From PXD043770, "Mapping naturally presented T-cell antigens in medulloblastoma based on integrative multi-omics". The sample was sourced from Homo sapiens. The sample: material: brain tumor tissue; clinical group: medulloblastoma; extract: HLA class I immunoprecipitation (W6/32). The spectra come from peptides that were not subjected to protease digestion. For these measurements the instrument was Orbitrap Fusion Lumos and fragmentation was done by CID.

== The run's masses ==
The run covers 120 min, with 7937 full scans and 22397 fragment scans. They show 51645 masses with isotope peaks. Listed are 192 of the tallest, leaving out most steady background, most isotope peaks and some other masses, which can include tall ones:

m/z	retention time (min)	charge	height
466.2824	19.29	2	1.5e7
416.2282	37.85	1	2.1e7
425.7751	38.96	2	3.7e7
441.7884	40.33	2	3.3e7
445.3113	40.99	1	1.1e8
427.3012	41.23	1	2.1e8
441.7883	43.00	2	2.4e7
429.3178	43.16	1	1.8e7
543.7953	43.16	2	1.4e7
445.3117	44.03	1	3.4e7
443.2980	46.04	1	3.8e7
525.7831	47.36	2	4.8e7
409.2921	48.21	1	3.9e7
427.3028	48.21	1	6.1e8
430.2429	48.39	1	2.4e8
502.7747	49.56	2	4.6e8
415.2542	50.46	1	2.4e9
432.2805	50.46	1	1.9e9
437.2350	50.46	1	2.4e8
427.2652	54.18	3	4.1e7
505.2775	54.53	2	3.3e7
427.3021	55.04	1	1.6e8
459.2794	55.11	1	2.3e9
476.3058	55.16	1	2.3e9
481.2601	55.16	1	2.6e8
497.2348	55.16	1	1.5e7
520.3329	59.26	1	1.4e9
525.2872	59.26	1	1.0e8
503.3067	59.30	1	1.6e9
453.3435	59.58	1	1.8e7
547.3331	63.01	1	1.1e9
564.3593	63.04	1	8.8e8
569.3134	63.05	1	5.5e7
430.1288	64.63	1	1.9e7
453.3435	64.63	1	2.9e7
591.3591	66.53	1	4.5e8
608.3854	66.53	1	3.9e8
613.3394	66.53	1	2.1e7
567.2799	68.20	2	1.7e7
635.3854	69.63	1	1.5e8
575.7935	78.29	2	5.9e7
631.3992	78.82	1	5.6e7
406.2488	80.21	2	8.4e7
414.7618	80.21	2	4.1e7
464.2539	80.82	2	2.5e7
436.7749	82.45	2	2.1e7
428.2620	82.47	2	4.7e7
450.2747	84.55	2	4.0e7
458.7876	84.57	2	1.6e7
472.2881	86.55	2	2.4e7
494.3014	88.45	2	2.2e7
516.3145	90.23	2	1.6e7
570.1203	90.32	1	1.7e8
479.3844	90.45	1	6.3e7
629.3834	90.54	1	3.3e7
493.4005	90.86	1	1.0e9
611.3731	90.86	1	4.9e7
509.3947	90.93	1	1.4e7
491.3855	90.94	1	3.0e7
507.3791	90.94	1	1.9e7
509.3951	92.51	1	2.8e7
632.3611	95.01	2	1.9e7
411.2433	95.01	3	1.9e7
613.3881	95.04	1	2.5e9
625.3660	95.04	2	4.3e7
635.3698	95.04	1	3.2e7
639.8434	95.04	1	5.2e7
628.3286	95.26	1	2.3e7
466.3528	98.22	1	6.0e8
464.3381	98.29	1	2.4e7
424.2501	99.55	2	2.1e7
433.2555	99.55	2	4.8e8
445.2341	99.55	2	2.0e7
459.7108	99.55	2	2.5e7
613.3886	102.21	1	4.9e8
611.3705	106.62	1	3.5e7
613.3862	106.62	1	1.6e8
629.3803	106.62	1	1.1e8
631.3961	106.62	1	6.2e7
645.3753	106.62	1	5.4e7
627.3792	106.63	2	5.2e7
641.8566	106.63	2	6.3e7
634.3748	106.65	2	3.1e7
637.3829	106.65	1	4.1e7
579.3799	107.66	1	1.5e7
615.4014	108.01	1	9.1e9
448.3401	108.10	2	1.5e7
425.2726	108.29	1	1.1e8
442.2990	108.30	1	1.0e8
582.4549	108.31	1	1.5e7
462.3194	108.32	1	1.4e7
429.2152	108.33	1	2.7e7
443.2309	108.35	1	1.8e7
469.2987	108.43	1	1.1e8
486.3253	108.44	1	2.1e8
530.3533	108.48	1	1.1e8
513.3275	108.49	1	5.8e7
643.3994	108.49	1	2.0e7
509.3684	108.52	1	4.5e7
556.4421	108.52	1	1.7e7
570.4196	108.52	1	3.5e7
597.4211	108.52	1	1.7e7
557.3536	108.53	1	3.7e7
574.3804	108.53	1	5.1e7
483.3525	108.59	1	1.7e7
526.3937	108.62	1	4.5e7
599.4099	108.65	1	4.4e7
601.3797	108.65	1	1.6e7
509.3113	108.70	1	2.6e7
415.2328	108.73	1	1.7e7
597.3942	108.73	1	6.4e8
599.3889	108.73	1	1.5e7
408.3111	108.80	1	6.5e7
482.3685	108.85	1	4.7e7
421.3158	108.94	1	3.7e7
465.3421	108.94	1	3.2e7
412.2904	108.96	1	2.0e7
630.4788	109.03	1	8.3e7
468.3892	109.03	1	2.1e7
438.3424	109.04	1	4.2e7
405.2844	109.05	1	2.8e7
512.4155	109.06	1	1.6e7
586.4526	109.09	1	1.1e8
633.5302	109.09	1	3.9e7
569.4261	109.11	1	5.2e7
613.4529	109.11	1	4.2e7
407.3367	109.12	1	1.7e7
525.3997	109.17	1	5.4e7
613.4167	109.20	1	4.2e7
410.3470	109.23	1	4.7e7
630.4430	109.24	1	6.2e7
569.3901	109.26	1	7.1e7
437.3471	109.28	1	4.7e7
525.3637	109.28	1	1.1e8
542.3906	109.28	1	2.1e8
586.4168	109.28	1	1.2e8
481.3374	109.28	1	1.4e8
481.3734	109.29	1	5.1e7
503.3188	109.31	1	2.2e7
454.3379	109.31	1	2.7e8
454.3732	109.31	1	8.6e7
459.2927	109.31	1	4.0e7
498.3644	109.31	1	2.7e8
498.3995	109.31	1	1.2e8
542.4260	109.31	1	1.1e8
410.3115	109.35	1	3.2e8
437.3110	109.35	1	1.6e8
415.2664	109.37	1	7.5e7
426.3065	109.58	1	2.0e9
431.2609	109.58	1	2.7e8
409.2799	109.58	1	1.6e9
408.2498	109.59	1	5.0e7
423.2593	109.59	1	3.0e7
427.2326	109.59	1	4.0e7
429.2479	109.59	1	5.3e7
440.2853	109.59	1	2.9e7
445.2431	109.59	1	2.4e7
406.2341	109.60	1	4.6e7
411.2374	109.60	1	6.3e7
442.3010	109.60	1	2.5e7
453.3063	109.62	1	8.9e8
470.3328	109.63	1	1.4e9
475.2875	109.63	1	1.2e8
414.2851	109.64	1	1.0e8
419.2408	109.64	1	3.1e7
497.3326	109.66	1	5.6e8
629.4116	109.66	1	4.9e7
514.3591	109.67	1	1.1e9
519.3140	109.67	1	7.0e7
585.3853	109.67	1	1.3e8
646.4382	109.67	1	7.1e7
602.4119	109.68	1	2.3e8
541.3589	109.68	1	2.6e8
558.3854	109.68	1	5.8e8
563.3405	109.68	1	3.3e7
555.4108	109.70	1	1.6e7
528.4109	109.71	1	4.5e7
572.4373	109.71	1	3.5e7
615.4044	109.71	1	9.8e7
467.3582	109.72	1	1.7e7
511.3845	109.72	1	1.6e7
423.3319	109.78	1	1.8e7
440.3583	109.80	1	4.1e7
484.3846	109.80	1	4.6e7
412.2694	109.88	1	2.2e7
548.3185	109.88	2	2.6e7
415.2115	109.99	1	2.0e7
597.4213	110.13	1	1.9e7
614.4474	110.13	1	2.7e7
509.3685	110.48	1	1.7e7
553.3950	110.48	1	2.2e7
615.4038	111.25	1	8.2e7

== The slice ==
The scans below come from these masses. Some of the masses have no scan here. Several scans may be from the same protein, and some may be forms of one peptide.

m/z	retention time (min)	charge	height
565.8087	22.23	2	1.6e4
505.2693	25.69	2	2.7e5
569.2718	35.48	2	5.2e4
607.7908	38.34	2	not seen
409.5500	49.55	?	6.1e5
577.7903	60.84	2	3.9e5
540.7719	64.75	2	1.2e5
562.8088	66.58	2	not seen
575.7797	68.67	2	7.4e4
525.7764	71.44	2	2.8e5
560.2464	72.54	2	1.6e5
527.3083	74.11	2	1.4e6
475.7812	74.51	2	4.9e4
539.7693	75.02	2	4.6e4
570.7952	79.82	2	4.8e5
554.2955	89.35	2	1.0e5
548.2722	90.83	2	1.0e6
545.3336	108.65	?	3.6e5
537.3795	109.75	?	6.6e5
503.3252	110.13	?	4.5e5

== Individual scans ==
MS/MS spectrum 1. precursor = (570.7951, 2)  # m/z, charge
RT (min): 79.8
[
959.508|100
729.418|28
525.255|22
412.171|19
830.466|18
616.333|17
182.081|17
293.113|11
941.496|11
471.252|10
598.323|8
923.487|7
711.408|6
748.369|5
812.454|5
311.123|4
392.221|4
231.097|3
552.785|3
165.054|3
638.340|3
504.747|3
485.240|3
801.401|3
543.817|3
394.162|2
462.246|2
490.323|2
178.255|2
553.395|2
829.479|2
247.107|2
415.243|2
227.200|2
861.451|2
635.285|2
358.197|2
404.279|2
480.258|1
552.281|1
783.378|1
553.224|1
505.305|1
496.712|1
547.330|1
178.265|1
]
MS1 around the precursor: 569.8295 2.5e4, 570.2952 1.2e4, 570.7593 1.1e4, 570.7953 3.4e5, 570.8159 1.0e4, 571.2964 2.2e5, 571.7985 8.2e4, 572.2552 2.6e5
Call: EPIYIITEY
Assignment confidence: near certain, 99%
From: Tyrosine-protein kinase Lyn (LYN, P07948) (or a close relative)
Peak assignments:
| m/z | ion |
|---|---|
| 182.081 | y1 |
| 311.123 | y2 |
| 412.171 | y3 |
| 525.255 | y4 |
| 638.340 | y5 |
| 801.401 | y6 |
| 616.333 | b5 |
| 729.418 | b6 |
| 830.466 | b7 |
| 959.508 | b8 |
| 293.113 | y2-18 |
| 394.162 | y3-18 |
| 485.240 | b4-18 |
| 598.323 | b5-18 |
| 711.408 | b6-18 |
| 812.454 | b7-18 |
| 941.496 | b8-18 |
| 231.097 | internal-TE |

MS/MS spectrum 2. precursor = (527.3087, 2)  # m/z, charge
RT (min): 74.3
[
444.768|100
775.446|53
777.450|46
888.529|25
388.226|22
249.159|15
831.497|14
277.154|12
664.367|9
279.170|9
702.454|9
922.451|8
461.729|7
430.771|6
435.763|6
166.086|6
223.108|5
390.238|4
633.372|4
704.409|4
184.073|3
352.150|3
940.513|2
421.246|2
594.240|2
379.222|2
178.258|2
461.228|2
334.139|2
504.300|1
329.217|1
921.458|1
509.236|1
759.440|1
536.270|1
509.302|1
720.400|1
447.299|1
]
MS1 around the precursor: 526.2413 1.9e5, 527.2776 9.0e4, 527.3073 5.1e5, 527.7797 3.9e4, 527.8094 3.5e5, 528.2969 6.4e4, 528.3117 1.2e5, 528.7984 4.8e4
Call: RYLTVAAIF
Assignment confidence: near certain, 99%
From: Tubulin beta-2A chain (TUBB2A, Q13885) (or a close relative)
Peak assignments:
| m/z | ion |
|---|---|
| 166.086 | y1 |
| 279.170 | y2 |
| 421.246 | y4 |
| 633.372 | b5 |
| 704.409 | b6 |
| 775.446 | b7 |
| 388.226 | b7^2+ |
| 888.529 | b8 |
| 444.768 | b8^2+ |
| 379.222 | b7-18^2+ |
| 435.763 | b8-18^2+ |
| 249.159 | internal-YL-28 |
| 277.154 | internal-YL |

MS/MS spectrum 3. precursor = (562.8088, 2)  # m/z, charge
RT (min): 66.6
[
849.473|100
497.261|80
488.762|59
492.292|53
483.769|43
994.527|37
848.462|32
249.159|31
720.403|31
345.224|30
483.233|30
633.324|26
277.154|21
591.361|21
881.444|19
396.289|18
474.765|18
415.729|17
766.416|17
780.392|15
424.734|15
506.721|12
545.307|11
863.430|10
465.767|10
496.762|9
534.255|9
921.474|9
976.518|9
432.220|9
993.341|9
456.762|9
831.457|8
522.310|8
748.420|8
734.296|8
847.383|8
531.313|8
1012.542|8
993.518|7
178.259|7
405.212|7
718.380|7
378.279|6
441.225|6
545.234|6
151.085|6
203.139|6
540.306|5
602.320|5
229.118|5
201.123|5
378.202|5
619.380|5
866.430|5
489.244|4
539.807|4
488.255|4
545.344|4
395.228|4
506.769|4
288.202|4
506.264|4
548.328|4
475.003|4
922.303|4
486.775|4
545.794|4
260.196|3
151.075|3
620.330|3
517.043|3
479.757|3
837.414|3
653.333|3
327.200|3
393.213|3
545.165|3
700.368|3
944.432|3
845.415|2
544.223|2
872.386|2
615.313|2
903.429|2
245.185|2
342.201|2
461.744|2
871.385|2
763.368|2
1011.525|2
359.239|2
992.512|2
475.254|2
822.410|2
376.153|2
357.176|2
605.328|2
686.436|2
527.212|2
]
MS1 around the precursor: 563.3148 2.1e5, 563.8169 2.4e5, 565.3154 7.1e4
Call: LYQEVFGRL
Assignment confidence: near certain, 99%
From: Endoplasmic reticulum membrane sensor NFE2L1 (NFE2L1, Q14494)
Peak assignments:
| m/z | ion |
|---|---|
| 288.202 | y2 |
| 345.224 | y3 |
| 492.292 | y4 |
| 591.361 | y5 |
| 720.403 | y6 |
| 848.462 | y7 |
| 424.734 | y7^2+ |
| 1011.525 | y8 |
| 506.264 | y8^2+ |
| 277.154 | b2 |
| 405.212 | b3 |
| 534.255 | b4 |
| 633.324 | b5 |
| 780.392 | b6 |
| 837.414 | b7 |
| 993.518 | b8 |
| 497.261 | b8^2+ |
| 415.729 | y7-18^2+ |
| 615.313 | b5-18 |
| 763.368 | b6-17 |
| 488.255 | b8-18^2+ |
| 249.159 | a2 |
| 605.328 | a5 |
| 357.176 | internal-QEV |
| 506.769 | y8^2+ isotope |
Further peaks fit a co-eluting peptide: IYTKIM[Oxidation]DLI (2+), giving y2 245.185, b3 378.202, b5 619.380, y5 620.330, b6 766.416, y7 849.473, b7 881.444, b8 994.527, y8 1012.542

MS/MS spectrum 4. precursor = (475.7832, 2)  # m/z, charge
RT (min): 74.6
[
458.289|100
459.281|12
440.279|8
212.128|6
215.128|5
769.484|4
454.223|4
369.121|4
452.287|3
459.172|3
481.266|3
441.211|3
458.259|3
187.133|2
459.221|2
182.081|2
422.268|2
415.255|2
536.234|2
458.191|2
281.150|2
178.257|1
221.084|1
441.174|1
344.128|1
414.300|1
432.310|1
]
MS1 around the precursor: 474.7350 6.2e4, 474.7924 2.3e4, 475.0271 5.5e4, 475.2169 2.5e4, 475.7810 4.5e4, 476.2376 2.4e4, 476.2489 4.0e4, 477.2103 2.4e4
Call: ATAILVTVY
Assignment confidence: toss-up, 50%
Alternative assignments: TVVGLTVVY [long shot, 15%]
Peak assignments (first sequence):
| m/z | ion |
|---|---|
| 182.081 | y1 |
| 281.150 | y2 |
| 481.266 | y4 |
| 769.484 | b8 |
| 452.287 | b5-18 |

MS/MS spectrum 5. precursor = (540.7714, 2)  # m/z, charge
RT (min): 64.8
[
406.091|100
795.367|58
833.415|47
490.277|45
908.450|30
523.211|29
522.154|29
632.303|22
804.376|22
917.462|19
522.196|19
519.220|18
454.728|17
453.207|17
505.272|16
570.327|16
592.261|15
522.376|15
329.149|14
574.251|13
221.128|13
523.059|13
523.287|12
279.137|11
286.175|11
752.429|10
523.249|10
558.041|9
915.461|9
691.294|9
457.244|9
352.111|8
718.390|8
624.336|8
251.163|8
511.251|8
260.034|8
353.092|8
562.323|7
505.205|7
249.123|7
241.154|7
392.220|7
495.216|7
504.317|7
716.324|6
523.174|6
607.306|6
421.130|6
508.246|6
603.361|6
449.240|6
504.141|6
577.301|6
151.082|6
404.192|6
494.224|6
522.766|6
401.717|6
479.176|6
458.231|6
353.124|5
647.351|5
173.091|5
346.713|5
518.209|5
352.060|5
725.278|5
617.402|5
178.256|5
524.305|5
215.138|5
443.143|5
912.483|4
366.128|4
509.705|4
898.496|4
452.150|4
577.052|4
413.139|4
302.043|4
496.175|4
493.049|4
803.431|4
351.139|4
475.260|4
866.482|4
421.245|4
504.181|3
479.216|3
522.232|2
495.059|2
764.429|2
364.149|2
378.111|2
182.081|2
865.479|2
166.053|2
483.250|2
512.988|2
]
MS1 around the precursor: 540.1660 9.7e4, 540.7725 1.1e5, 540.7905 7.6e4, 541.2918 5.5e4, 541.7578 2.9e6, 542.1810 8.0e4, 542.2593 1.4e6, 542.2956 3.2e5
Call: TAIYLDTHF
Assignment confidence: near certain, 99%
From: NFX1-type zinc finger-containing protein 1 (ZNFX1, Q9P2E3)
Peak assignments:
| m/z | ion |
|---|---|
| 404.192 | y3 |
| 519.220 | y4 |
| 632.303 | y5 |
| 795.367 | y6 |
| 908.450 | y7 |
| 454.728 | y7^2+ |
| 173.091 | b2 |
| 286.175 | b3 |
| 449.240 | b4 |
| 562.323 | b5 |
| 915.461 | b8 |
| 458.231 | b8^2+ |
| 421.245 | a4 |

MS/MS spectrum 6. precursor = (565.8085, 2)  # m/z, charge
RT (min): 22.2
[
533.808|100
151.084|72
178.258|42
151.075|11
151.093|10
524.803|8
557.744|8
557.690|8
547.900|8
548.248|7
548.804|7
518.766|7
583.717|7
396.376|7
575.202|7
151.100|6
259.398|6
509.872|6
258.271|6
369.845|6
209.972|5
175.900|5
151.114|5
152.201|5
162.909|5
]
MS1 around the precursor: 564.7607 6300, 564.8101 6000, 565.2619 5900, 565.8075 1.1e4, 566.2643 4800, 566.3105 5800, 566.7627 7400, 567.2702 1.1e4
Call: no confident match

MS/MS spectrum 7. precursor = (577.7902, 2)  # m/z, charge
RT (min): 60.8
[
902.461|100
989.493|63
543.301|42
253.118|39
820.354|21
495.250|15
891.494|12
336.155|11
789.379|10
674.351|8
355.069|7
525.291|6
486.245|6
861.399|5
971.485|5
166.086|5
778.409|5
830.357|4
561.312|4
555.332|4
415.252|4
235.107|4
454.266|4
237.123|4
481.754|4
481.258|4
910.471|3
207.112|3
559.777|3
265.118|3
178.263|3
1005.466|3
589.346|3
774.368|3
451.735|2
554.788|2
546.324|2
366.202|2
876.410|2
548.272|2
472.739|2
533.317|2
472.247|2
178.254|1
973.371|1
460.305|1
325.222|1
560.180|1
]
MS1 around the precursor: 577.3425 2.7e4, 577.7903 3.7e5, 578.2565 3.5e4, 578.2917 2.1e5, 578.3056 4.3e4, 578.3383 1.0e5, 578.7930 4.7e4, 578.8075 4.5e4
Call: KPVEGYDISF
Assignment confidence: near certain, 99%
From: Actin-related protein 2/3 complex subunit 4 (ARPC4, P59998)
Peak assignments:
| m/z | ion |
|---|---|
| 166.086 | y1 |
| 253.118 | y2 |
| 366.202 | y3 |
| 830.357 | y7 |
| 325.222 | b3 |
| 454.266 | b4 |
| 674.351 | b6 |
| 789.379 | b7 |
| 902.461 | b8 |
| 451.735 | b8^2+ |
| 989.493 | b9 |
| 495.250 | b9^2+ |
| 235.107 | y2-18 |
| 971.485 | b9-18 |
| 486.245 | b9-18^2+ |

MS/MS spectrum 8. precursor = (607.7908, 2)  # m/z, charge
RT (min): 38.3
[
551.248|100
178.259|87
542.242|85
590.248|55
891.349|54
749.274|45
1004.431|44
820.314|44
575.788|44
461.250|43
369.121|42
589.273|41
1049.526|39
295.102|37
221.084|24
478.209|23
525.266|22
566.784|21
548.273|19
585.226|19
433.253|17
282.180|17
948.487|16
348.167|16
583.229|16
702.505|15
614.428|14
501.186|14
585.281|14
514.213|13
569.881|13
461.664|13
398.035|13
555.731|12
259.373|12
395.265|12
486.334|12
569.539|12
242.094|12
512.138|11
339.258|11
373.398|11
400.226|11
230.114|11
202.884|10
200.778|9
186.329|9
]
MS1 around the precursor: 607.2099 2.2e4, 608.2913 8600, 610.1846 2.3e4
Call: IPLAATEHDTM[Oxidation]
Assignment confidence: near certain, 99%
From: Ankyrin-1 (ANK1, P16157)
Peak assignments:
| m/z | ion |
|---|---|
| 749.274 | y6 |
| 820.314 | y7 |
| 891.349 | y8 |
| 1004.431 | y9 |
| 551.248 | y10^2+ |
| 395.265 | b4 |
| 1049.526 | b10 |
| 525.266 | b10^2+ |
| 542.242 | y10-18^2+ |
| 575.788 | prec-64^2+ |
| 282.180 | internal-PLA |

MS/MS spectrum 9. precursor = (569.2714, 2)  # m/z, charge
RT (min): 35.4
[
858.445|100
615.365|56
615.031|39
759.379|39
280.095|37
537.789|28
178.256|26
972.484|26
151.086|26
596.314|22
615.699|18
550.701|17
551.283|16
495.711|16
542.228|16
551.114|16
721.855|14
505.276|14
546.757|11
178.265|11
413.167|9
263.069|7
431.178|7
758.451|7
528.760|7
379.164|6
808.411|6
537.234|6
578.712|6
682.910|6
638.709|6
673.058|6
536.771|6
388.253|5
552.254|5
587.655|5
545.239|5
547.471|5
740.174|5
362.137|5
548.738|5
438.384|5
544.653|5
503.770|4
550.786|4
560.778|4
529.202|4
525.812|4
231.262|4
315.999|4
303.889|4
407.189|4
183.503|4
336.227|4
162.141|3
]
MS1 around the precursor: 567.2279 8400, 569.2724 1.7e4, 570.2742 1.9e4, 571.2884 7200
Call: RPNDIYVNM[Oxidation]
Assignment confidence: near certain, 99%
From: Ribonuclease P protein subunit p20 (POP7, O75817)
Peak assignments:
| m/z | ion |
|---|---|
| 280.095 | y2 |
| 379.164 | y3 |
| 542.228 | y4 |
| 596.314 | b5 |
| 759.379 | b6 |
| 858.445 | b7 |
| 972.484 | b8 |
| 263.069 | y2-17 |
| 362.137 | y3-17 |

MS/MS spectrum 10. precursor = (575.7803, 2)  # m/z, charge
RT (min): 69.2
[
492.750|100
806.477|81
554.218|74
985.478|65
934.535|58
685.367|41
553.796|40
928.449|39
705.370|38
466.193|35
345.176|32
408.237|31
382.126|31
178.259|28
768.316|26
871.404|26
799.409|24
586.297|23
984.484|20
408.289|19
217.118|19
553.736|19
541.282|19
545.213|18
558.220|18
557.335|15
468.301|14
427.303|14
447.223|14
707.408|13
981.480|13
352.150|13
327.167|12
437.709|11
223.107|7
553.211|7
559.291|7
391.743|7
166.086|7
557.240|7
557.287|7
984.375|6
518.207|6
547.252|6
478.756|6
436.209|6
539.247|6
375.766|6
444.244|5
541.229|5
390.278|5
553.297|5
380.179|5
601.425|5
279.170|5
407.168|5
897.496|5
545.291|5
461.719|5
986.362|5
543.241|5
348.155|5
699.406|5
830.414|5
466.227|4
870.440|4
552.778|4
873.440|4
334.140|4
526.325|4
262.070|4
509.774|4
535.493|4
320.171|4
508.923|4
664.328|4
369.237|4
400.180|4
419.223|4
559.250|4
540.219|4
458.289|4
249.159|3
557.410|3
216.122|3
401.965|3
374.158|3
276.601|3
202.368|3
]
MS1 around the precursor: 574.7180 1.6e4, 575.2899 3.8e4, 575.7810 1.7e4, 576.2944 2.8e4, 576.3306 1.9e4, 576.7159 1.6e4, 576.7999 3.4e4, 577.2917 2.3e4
Call: FPAGNVVNEGF
Assignment confidence: near certain, 99%
From: Golgi-associated plant pathogenesis-related protein 1 (GLIPR2, Q9H4G4)
Peak assignments:
| m/z | ion |
|---|---|
| 166.086 | y1 |
| 223.107 | y2 |
| 352.150 | y3 |
| 466.193 | y4 |
| 664.328 | y6 |
| 586.297 | b6 |
| 685.367 | b7 |
| 799.409 | b8 |
| 928.449 | b9 |
| 985.478 | b10 |
| 334.140 | y3-18 |
| 547.252 | y5-18 |
| 400.180 | internal-VNEG |

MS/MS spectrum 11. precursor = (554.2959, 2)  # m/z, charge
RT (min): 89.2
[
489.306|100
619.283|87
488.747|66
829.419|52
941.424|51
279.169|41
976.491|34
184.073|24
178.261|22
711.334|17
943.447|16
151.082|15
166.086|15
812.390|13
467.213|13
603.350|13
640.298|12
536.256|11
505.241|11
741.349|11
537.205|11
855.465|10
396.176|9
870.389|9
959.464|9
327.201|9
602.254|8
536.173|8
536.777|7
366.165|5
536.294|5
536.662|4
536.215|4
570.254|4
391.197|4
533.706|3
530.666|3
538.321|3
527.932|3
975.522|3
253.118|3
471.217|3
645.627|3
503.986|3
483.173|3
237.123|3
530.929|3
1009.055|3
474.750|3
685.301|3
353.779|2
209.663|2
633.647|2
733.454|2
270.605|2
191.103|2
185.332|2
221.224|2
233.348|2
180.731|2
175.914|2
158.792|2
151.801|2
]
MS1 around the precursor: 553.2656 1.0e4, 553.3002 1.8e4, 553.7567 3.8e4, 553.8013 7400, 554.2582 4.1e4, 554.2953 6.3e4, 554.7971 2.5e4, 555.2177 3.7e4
Call: NYLNNPLFL
Assignment confidence: near certain, 99%
From: PHD finger protein 21B (PHF21B, Q96EK2)
Peak assignments:
| m/z | ion |
|---|---|
| 279.169 | y2 |
| 489.306 | y4 |
| 603.350 | y5 |
| 391.197 | b3 |
| 505.241 | b4 |
| 619.283 | b5 |
| 829.419 | b7 |
| 976.491 | b8 |
| 602.254 | b5-17 |
| 812.390 | b7-17 |
| 959.464 | b8-17 |

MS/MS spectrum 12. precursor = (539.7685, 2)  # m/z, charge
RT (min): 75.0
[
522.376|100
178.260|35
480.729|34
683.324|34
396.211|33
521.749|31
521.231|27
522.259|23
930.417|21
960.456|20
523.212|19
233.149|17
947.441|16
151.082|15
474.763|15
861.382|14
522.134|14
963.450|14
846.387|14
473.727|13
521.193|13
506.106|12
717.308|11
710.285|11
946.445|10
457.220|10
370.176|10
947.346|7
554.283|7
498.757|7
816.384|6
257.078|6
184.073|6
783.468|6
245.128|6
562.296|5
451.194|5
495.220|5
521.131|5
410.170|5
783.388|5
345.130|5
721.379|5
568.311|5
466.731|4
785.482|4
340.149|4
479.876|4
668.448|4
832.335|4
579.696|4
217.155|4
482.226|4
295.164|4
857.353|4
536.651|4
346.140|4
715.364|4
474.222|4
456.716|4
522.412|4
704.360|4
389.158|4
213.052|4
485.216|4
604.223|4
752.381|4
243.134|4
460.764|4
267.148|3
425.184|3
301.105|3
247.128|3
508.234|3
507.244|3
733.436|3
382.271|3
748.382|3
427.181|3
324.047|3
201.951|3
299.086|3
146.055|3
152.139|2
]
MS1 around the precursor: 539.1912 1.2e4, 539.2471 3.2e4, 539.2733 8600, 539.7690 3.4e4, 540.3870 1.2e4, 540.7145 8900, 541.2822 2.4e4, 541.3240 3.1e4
Call: ELDPVEYTL
Assignment confidence: near certain, 99%
From: Ribonuclease P protein subunit p20 (POP7, O75817)
Peak assignments:
| m/z | ion |
|---|---|
| 233.149 | y2 |
| 396.211 | y3 |
| 721.379 | y6 |
| 243.134 | b2 |
| 554.283 | b5 |
| 683.324 | b6 |
| 846.387 | b7 |
| 947.441 | b8 |
| 507.244 | y4-18 |
| 340.149 | b3-18 |

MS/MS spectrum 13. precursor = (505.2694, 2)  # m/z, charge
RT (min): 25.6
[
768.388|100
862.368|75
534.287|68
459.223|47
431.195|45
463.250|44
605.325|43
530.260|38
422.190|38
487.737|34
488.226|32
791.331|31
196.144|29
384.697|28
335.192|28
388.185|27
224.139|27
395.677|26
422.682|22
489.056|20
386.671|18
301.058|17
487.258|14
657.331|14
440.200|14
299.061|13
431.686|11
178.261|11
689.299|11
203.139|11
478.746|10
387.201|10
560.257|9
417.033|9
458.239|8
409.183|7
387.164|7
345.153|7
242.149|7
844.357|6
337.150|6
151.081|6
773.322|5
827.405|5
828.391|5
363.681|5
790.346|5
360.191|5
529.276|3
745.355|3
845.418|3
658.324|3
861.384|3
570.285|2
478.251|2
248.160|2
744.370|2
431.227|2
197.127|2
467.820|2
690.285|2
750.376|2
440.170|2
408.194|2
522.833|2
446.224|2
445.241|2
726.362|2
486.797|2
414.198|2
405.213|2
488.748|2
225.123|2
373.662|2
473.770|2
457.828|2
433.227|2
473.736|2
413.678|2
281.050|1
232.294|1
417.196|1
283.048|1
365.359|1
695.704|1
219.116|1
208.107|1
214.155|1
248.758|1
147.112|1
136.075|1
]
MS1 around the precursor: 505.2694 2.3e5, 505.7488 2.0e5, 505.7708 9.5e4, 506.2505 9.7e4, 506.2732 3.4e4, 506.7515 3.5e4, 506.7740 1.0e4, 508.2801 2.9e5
Call: QLYAAQSTK
Assignment confidence: near certain, 99%
From: Putative lipid scramblase CLPTM1 (CLPTM1, O96005)
Peak assignments:
| m/z | ion |
|---|---|
| 147.112 | y1 |
| 248.160 | y2 |
| 335.192 | y3 |
| 463.250 | y4 |
| 534.287 | y5 |
| 605.325 | y6 |
| 768.388 | y7 |
| 384.697 | y7^2+ |
| 242.149 | b2 |
| 405.213 | b3 |
| 445.241 | y4-18 |
| 446.224 | y4-17 |
| 750.376 | y7-18 |
| 224.139 | b2-18 |
| 225.123 | b2-17 |
| 387.201 | b3-18 |
| 388.185 | b3-17 |
| 458.239 | b4-18 |
| 459.223 | b4-17 |
| 529.276 | b5-18 |
| 530.260 | b5-17 |
| 657.331 | b6-18 |
| 658.324 | b6-17 |
| 744.370 | b7-18 |
| 745.355 | b7-17 |
| 845.418 | b8-18 |
| 214.155 | a2 |
| 136.075 | imm. Y |

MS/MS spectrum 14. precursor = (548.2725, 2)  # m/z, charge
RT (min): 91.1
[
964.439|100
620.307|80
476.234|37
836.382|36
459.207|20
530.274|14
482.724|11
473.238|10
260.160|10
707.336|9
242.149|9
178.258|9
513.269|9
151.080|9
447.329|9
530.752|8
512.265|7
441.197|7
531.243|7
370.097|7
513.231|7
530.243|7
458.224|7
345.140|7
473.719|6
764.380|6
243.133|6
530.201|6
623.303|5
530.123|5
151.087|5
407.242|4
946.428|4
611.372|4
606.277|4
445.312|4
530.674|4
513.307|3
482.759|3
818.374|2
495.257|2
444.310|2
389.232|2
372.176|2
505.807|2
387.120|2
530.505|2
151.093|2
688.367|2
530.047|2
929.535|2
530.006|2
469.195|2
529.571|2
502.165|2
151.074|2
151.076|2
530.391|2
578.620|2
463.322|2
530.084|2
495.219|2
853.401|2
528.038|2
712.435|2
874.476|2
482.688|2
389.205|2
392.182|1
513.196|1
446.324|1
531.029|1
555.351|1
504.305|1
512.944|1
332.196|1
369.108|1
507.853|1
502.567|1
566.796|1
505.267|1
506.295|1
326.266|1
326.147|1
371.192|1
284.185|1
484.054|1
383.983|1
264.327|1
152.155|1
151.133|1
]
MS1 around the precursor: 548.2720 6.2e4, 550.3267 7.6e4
Call: FPDLFSEQL
Assignment confidence: near certain, 98%
From: Sterol regulatory element-binding protein 2 (SREBF2, Q12772)
Peak assignments:
| m/z | ion |
|---|---|
| 260.160 | y2 |
| 389.205 | y3 |
| 476.234 | y4 |
| 623.303 | y5 |
| 473.238 | b4 |
| 620.307 | b5 |
| 707.336 | b6 |
| 836.382 | b7 |
| 964.439 | b8 |
| 242.149 | y2-18 |
| 243.133 | y2-17 |
| 371.192 | y3-18 |
| 372.176 | y3-17 |
| 458.224 | y4-18 |
| 459.207 | y4-17 |
| 606.277 | y5-17 |
| 818.374 | b7-18 |
| 946.428 | b8-18 |
| 345.140 | internal-SEQ |

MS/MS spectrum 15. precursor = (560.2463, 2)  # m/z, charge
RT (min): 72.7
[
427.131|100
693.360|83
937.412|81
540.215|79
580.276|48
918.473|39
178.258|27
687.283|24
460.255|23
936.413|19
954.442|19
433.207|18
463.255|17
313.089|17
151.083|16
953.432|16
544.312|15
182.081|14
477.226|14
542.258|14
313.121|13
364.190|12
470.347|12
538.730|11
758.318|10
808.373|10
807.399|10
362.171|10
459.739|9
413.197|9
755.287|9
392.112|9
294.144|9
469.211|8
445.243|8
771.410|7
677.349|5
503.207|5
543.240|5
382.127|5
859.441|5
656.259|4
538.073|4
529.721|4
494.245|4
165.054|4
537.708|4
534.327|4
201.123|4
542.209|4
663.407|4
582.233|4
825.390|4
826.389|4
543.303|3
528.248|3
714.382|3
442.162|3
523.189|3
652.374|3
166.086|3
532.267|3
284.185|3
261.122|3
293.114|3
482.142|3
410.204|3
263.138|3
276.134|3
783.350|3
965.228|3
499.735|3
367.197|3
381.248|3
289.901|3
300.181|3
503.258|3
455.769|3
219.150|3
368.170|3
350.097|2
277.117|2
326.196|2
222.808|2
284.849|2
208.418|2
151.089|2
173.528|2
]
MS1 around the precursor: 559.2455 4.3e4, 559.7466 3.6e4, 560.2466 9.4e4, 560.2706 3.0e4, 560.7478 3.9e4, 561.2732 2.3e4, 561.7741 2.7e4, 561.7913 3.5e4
Call: M[Oxidation]LTAFMENF
Assignment confidence: very likely, 95%
From: Thyrotropin-releasing hormone-degrading ectoenzyme (TRHDE, Q9UKU6)
Peak assignments:
| m/z | ion |
|---|---|
| 166.086 | y1 |
| 540.215 | y4 |
| 687.283 | y5 |
| 758.318 | y6 |
| 261.122 | b2 |
| 362.171 | b3 |
| 433.207 | b4 |
| 580.276 | b5 |
| 523.189 | y4-17 |
| 954.442 | y8-18 |
| 936.413 | b8-18 |
| 528.248 | prec-64^2+ |

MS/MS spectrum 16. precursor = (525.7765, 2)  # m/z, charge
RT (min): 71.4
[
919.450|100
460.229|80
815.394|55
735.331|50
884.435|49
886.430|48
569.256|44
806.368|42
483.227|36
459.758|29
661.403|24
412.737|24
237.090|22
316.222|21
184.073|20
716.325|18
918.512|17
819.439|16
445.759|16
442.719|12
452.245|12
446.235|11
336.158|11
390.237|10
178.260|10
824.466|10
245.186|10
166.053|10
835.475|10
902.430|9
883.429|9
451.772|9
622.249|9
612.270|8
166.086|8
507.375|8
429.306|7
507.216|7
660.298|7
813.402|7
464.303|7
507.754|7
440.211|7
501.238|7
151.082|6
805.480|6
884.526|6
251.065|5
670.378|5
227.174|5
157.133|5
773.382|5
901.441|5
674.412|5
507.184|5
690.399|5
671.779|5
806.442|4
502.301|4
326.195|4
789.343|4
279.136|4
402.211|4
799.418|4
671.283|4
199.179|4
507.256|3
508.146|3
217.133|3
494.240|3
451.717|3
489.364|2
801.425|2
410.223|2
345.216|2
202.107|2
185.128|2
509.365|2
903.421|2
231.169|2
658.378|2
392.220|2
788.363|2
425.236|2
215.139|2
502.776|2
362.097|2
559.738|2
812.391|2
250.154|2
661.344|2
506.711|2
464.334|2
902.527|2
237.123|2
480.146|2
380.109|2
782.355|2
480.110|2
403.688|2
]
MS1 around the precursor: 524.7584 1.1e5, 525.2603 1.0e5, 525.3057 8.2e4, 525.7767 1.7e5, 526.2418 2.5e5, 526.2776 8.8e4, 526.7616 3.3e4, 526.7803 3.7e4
Call: TYQNDIALI
Assignment confidence: near certain, 99%
From: Complement factor I (CFI, P05156)
Peak assignments:
| m/z | ion |
|---|---|
| 245.186 | y2 |
| 316.222 | y3 |
| 429.306 | y4 |
| 658.378 | y6 |
| 507.216 | b4 |
| 622.249 | b5 |
| 735.331 | b6 |
| 806.368 | b7 |
| 919.450 | b8 |
| 227.174 | y2-18 |
| 788.363 | b7-18 |
| 789.343 | b7-17 |
| 901.441 | b8-18 |
| 902.430 | b8-17 |
| 237.123 | a2 |
Further peaks fit a co-eluting peptide: DPNLEFVAM[Oxidation] (2+), giving y1 166.053, y2 237.090, y3 336.158, b4 440.211, y4 483.227, b5 569.256, y5 612.270, b6 716.325, b7 815.394, b8 886.430

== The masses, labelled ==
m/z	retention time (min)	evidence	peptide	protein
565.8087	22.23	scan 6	unlabelled	-
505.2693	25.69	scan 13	QLYAAQSTK	CLPTM1
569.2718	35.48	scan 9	RPNDIYVNM[Oxidation]	POP7
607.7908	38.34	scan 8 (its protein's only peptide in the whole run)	IPLAATEHDTM[Oxidation]	ANK1 (rests on one peptide)
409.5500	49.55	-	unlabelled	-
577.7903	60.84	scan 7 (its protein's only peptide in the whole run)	KPVEGYDISF	ARPC4 (rests on one peptide)
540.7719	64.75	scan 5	TAIYLDTHF	ZNFX1
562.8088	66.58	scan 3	LYQEVFGRL	NFE2L1
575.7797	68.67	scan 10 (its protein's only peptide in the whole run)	FPAGNVVNEGF	GLIPR2 (rests on one peptide)
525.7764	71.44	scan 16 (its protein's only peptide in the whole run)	TYQNDIALI	CFI (rests on one peptide)
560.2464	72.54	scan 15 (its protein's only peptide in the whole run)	M[Oxidation]LTAFMENF	TRHDE (rests on one peptide)
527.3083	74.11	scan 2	RYLTVAAIF	TUBB2A (or a close relative)
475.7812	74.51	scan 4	ATAILVTVY (uncertain)	-
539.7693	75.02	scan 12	ELDPVEYTL	POP7
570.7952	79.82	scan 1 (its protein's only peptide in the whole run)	EPIYIITEY	LYN (or a close relative) (rests on one peptide)
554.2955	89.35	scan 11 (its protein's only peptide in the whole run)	NYLNNPLFL	PHF21B (rests on one peptide)
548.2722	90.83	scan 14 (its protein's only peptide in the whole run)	FPDLFSEQL	SREBF2 (rests on one peptide)
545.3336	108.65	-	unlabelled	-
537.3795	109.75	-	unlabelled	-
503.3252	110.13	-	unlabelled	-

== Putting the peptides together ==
- Scans 9 and 12: 2 peptides of Ribonuclease P protein subunit p20 (POP7, O75817). These scans cover residues 14-22 and 33-41 of its 140 residues.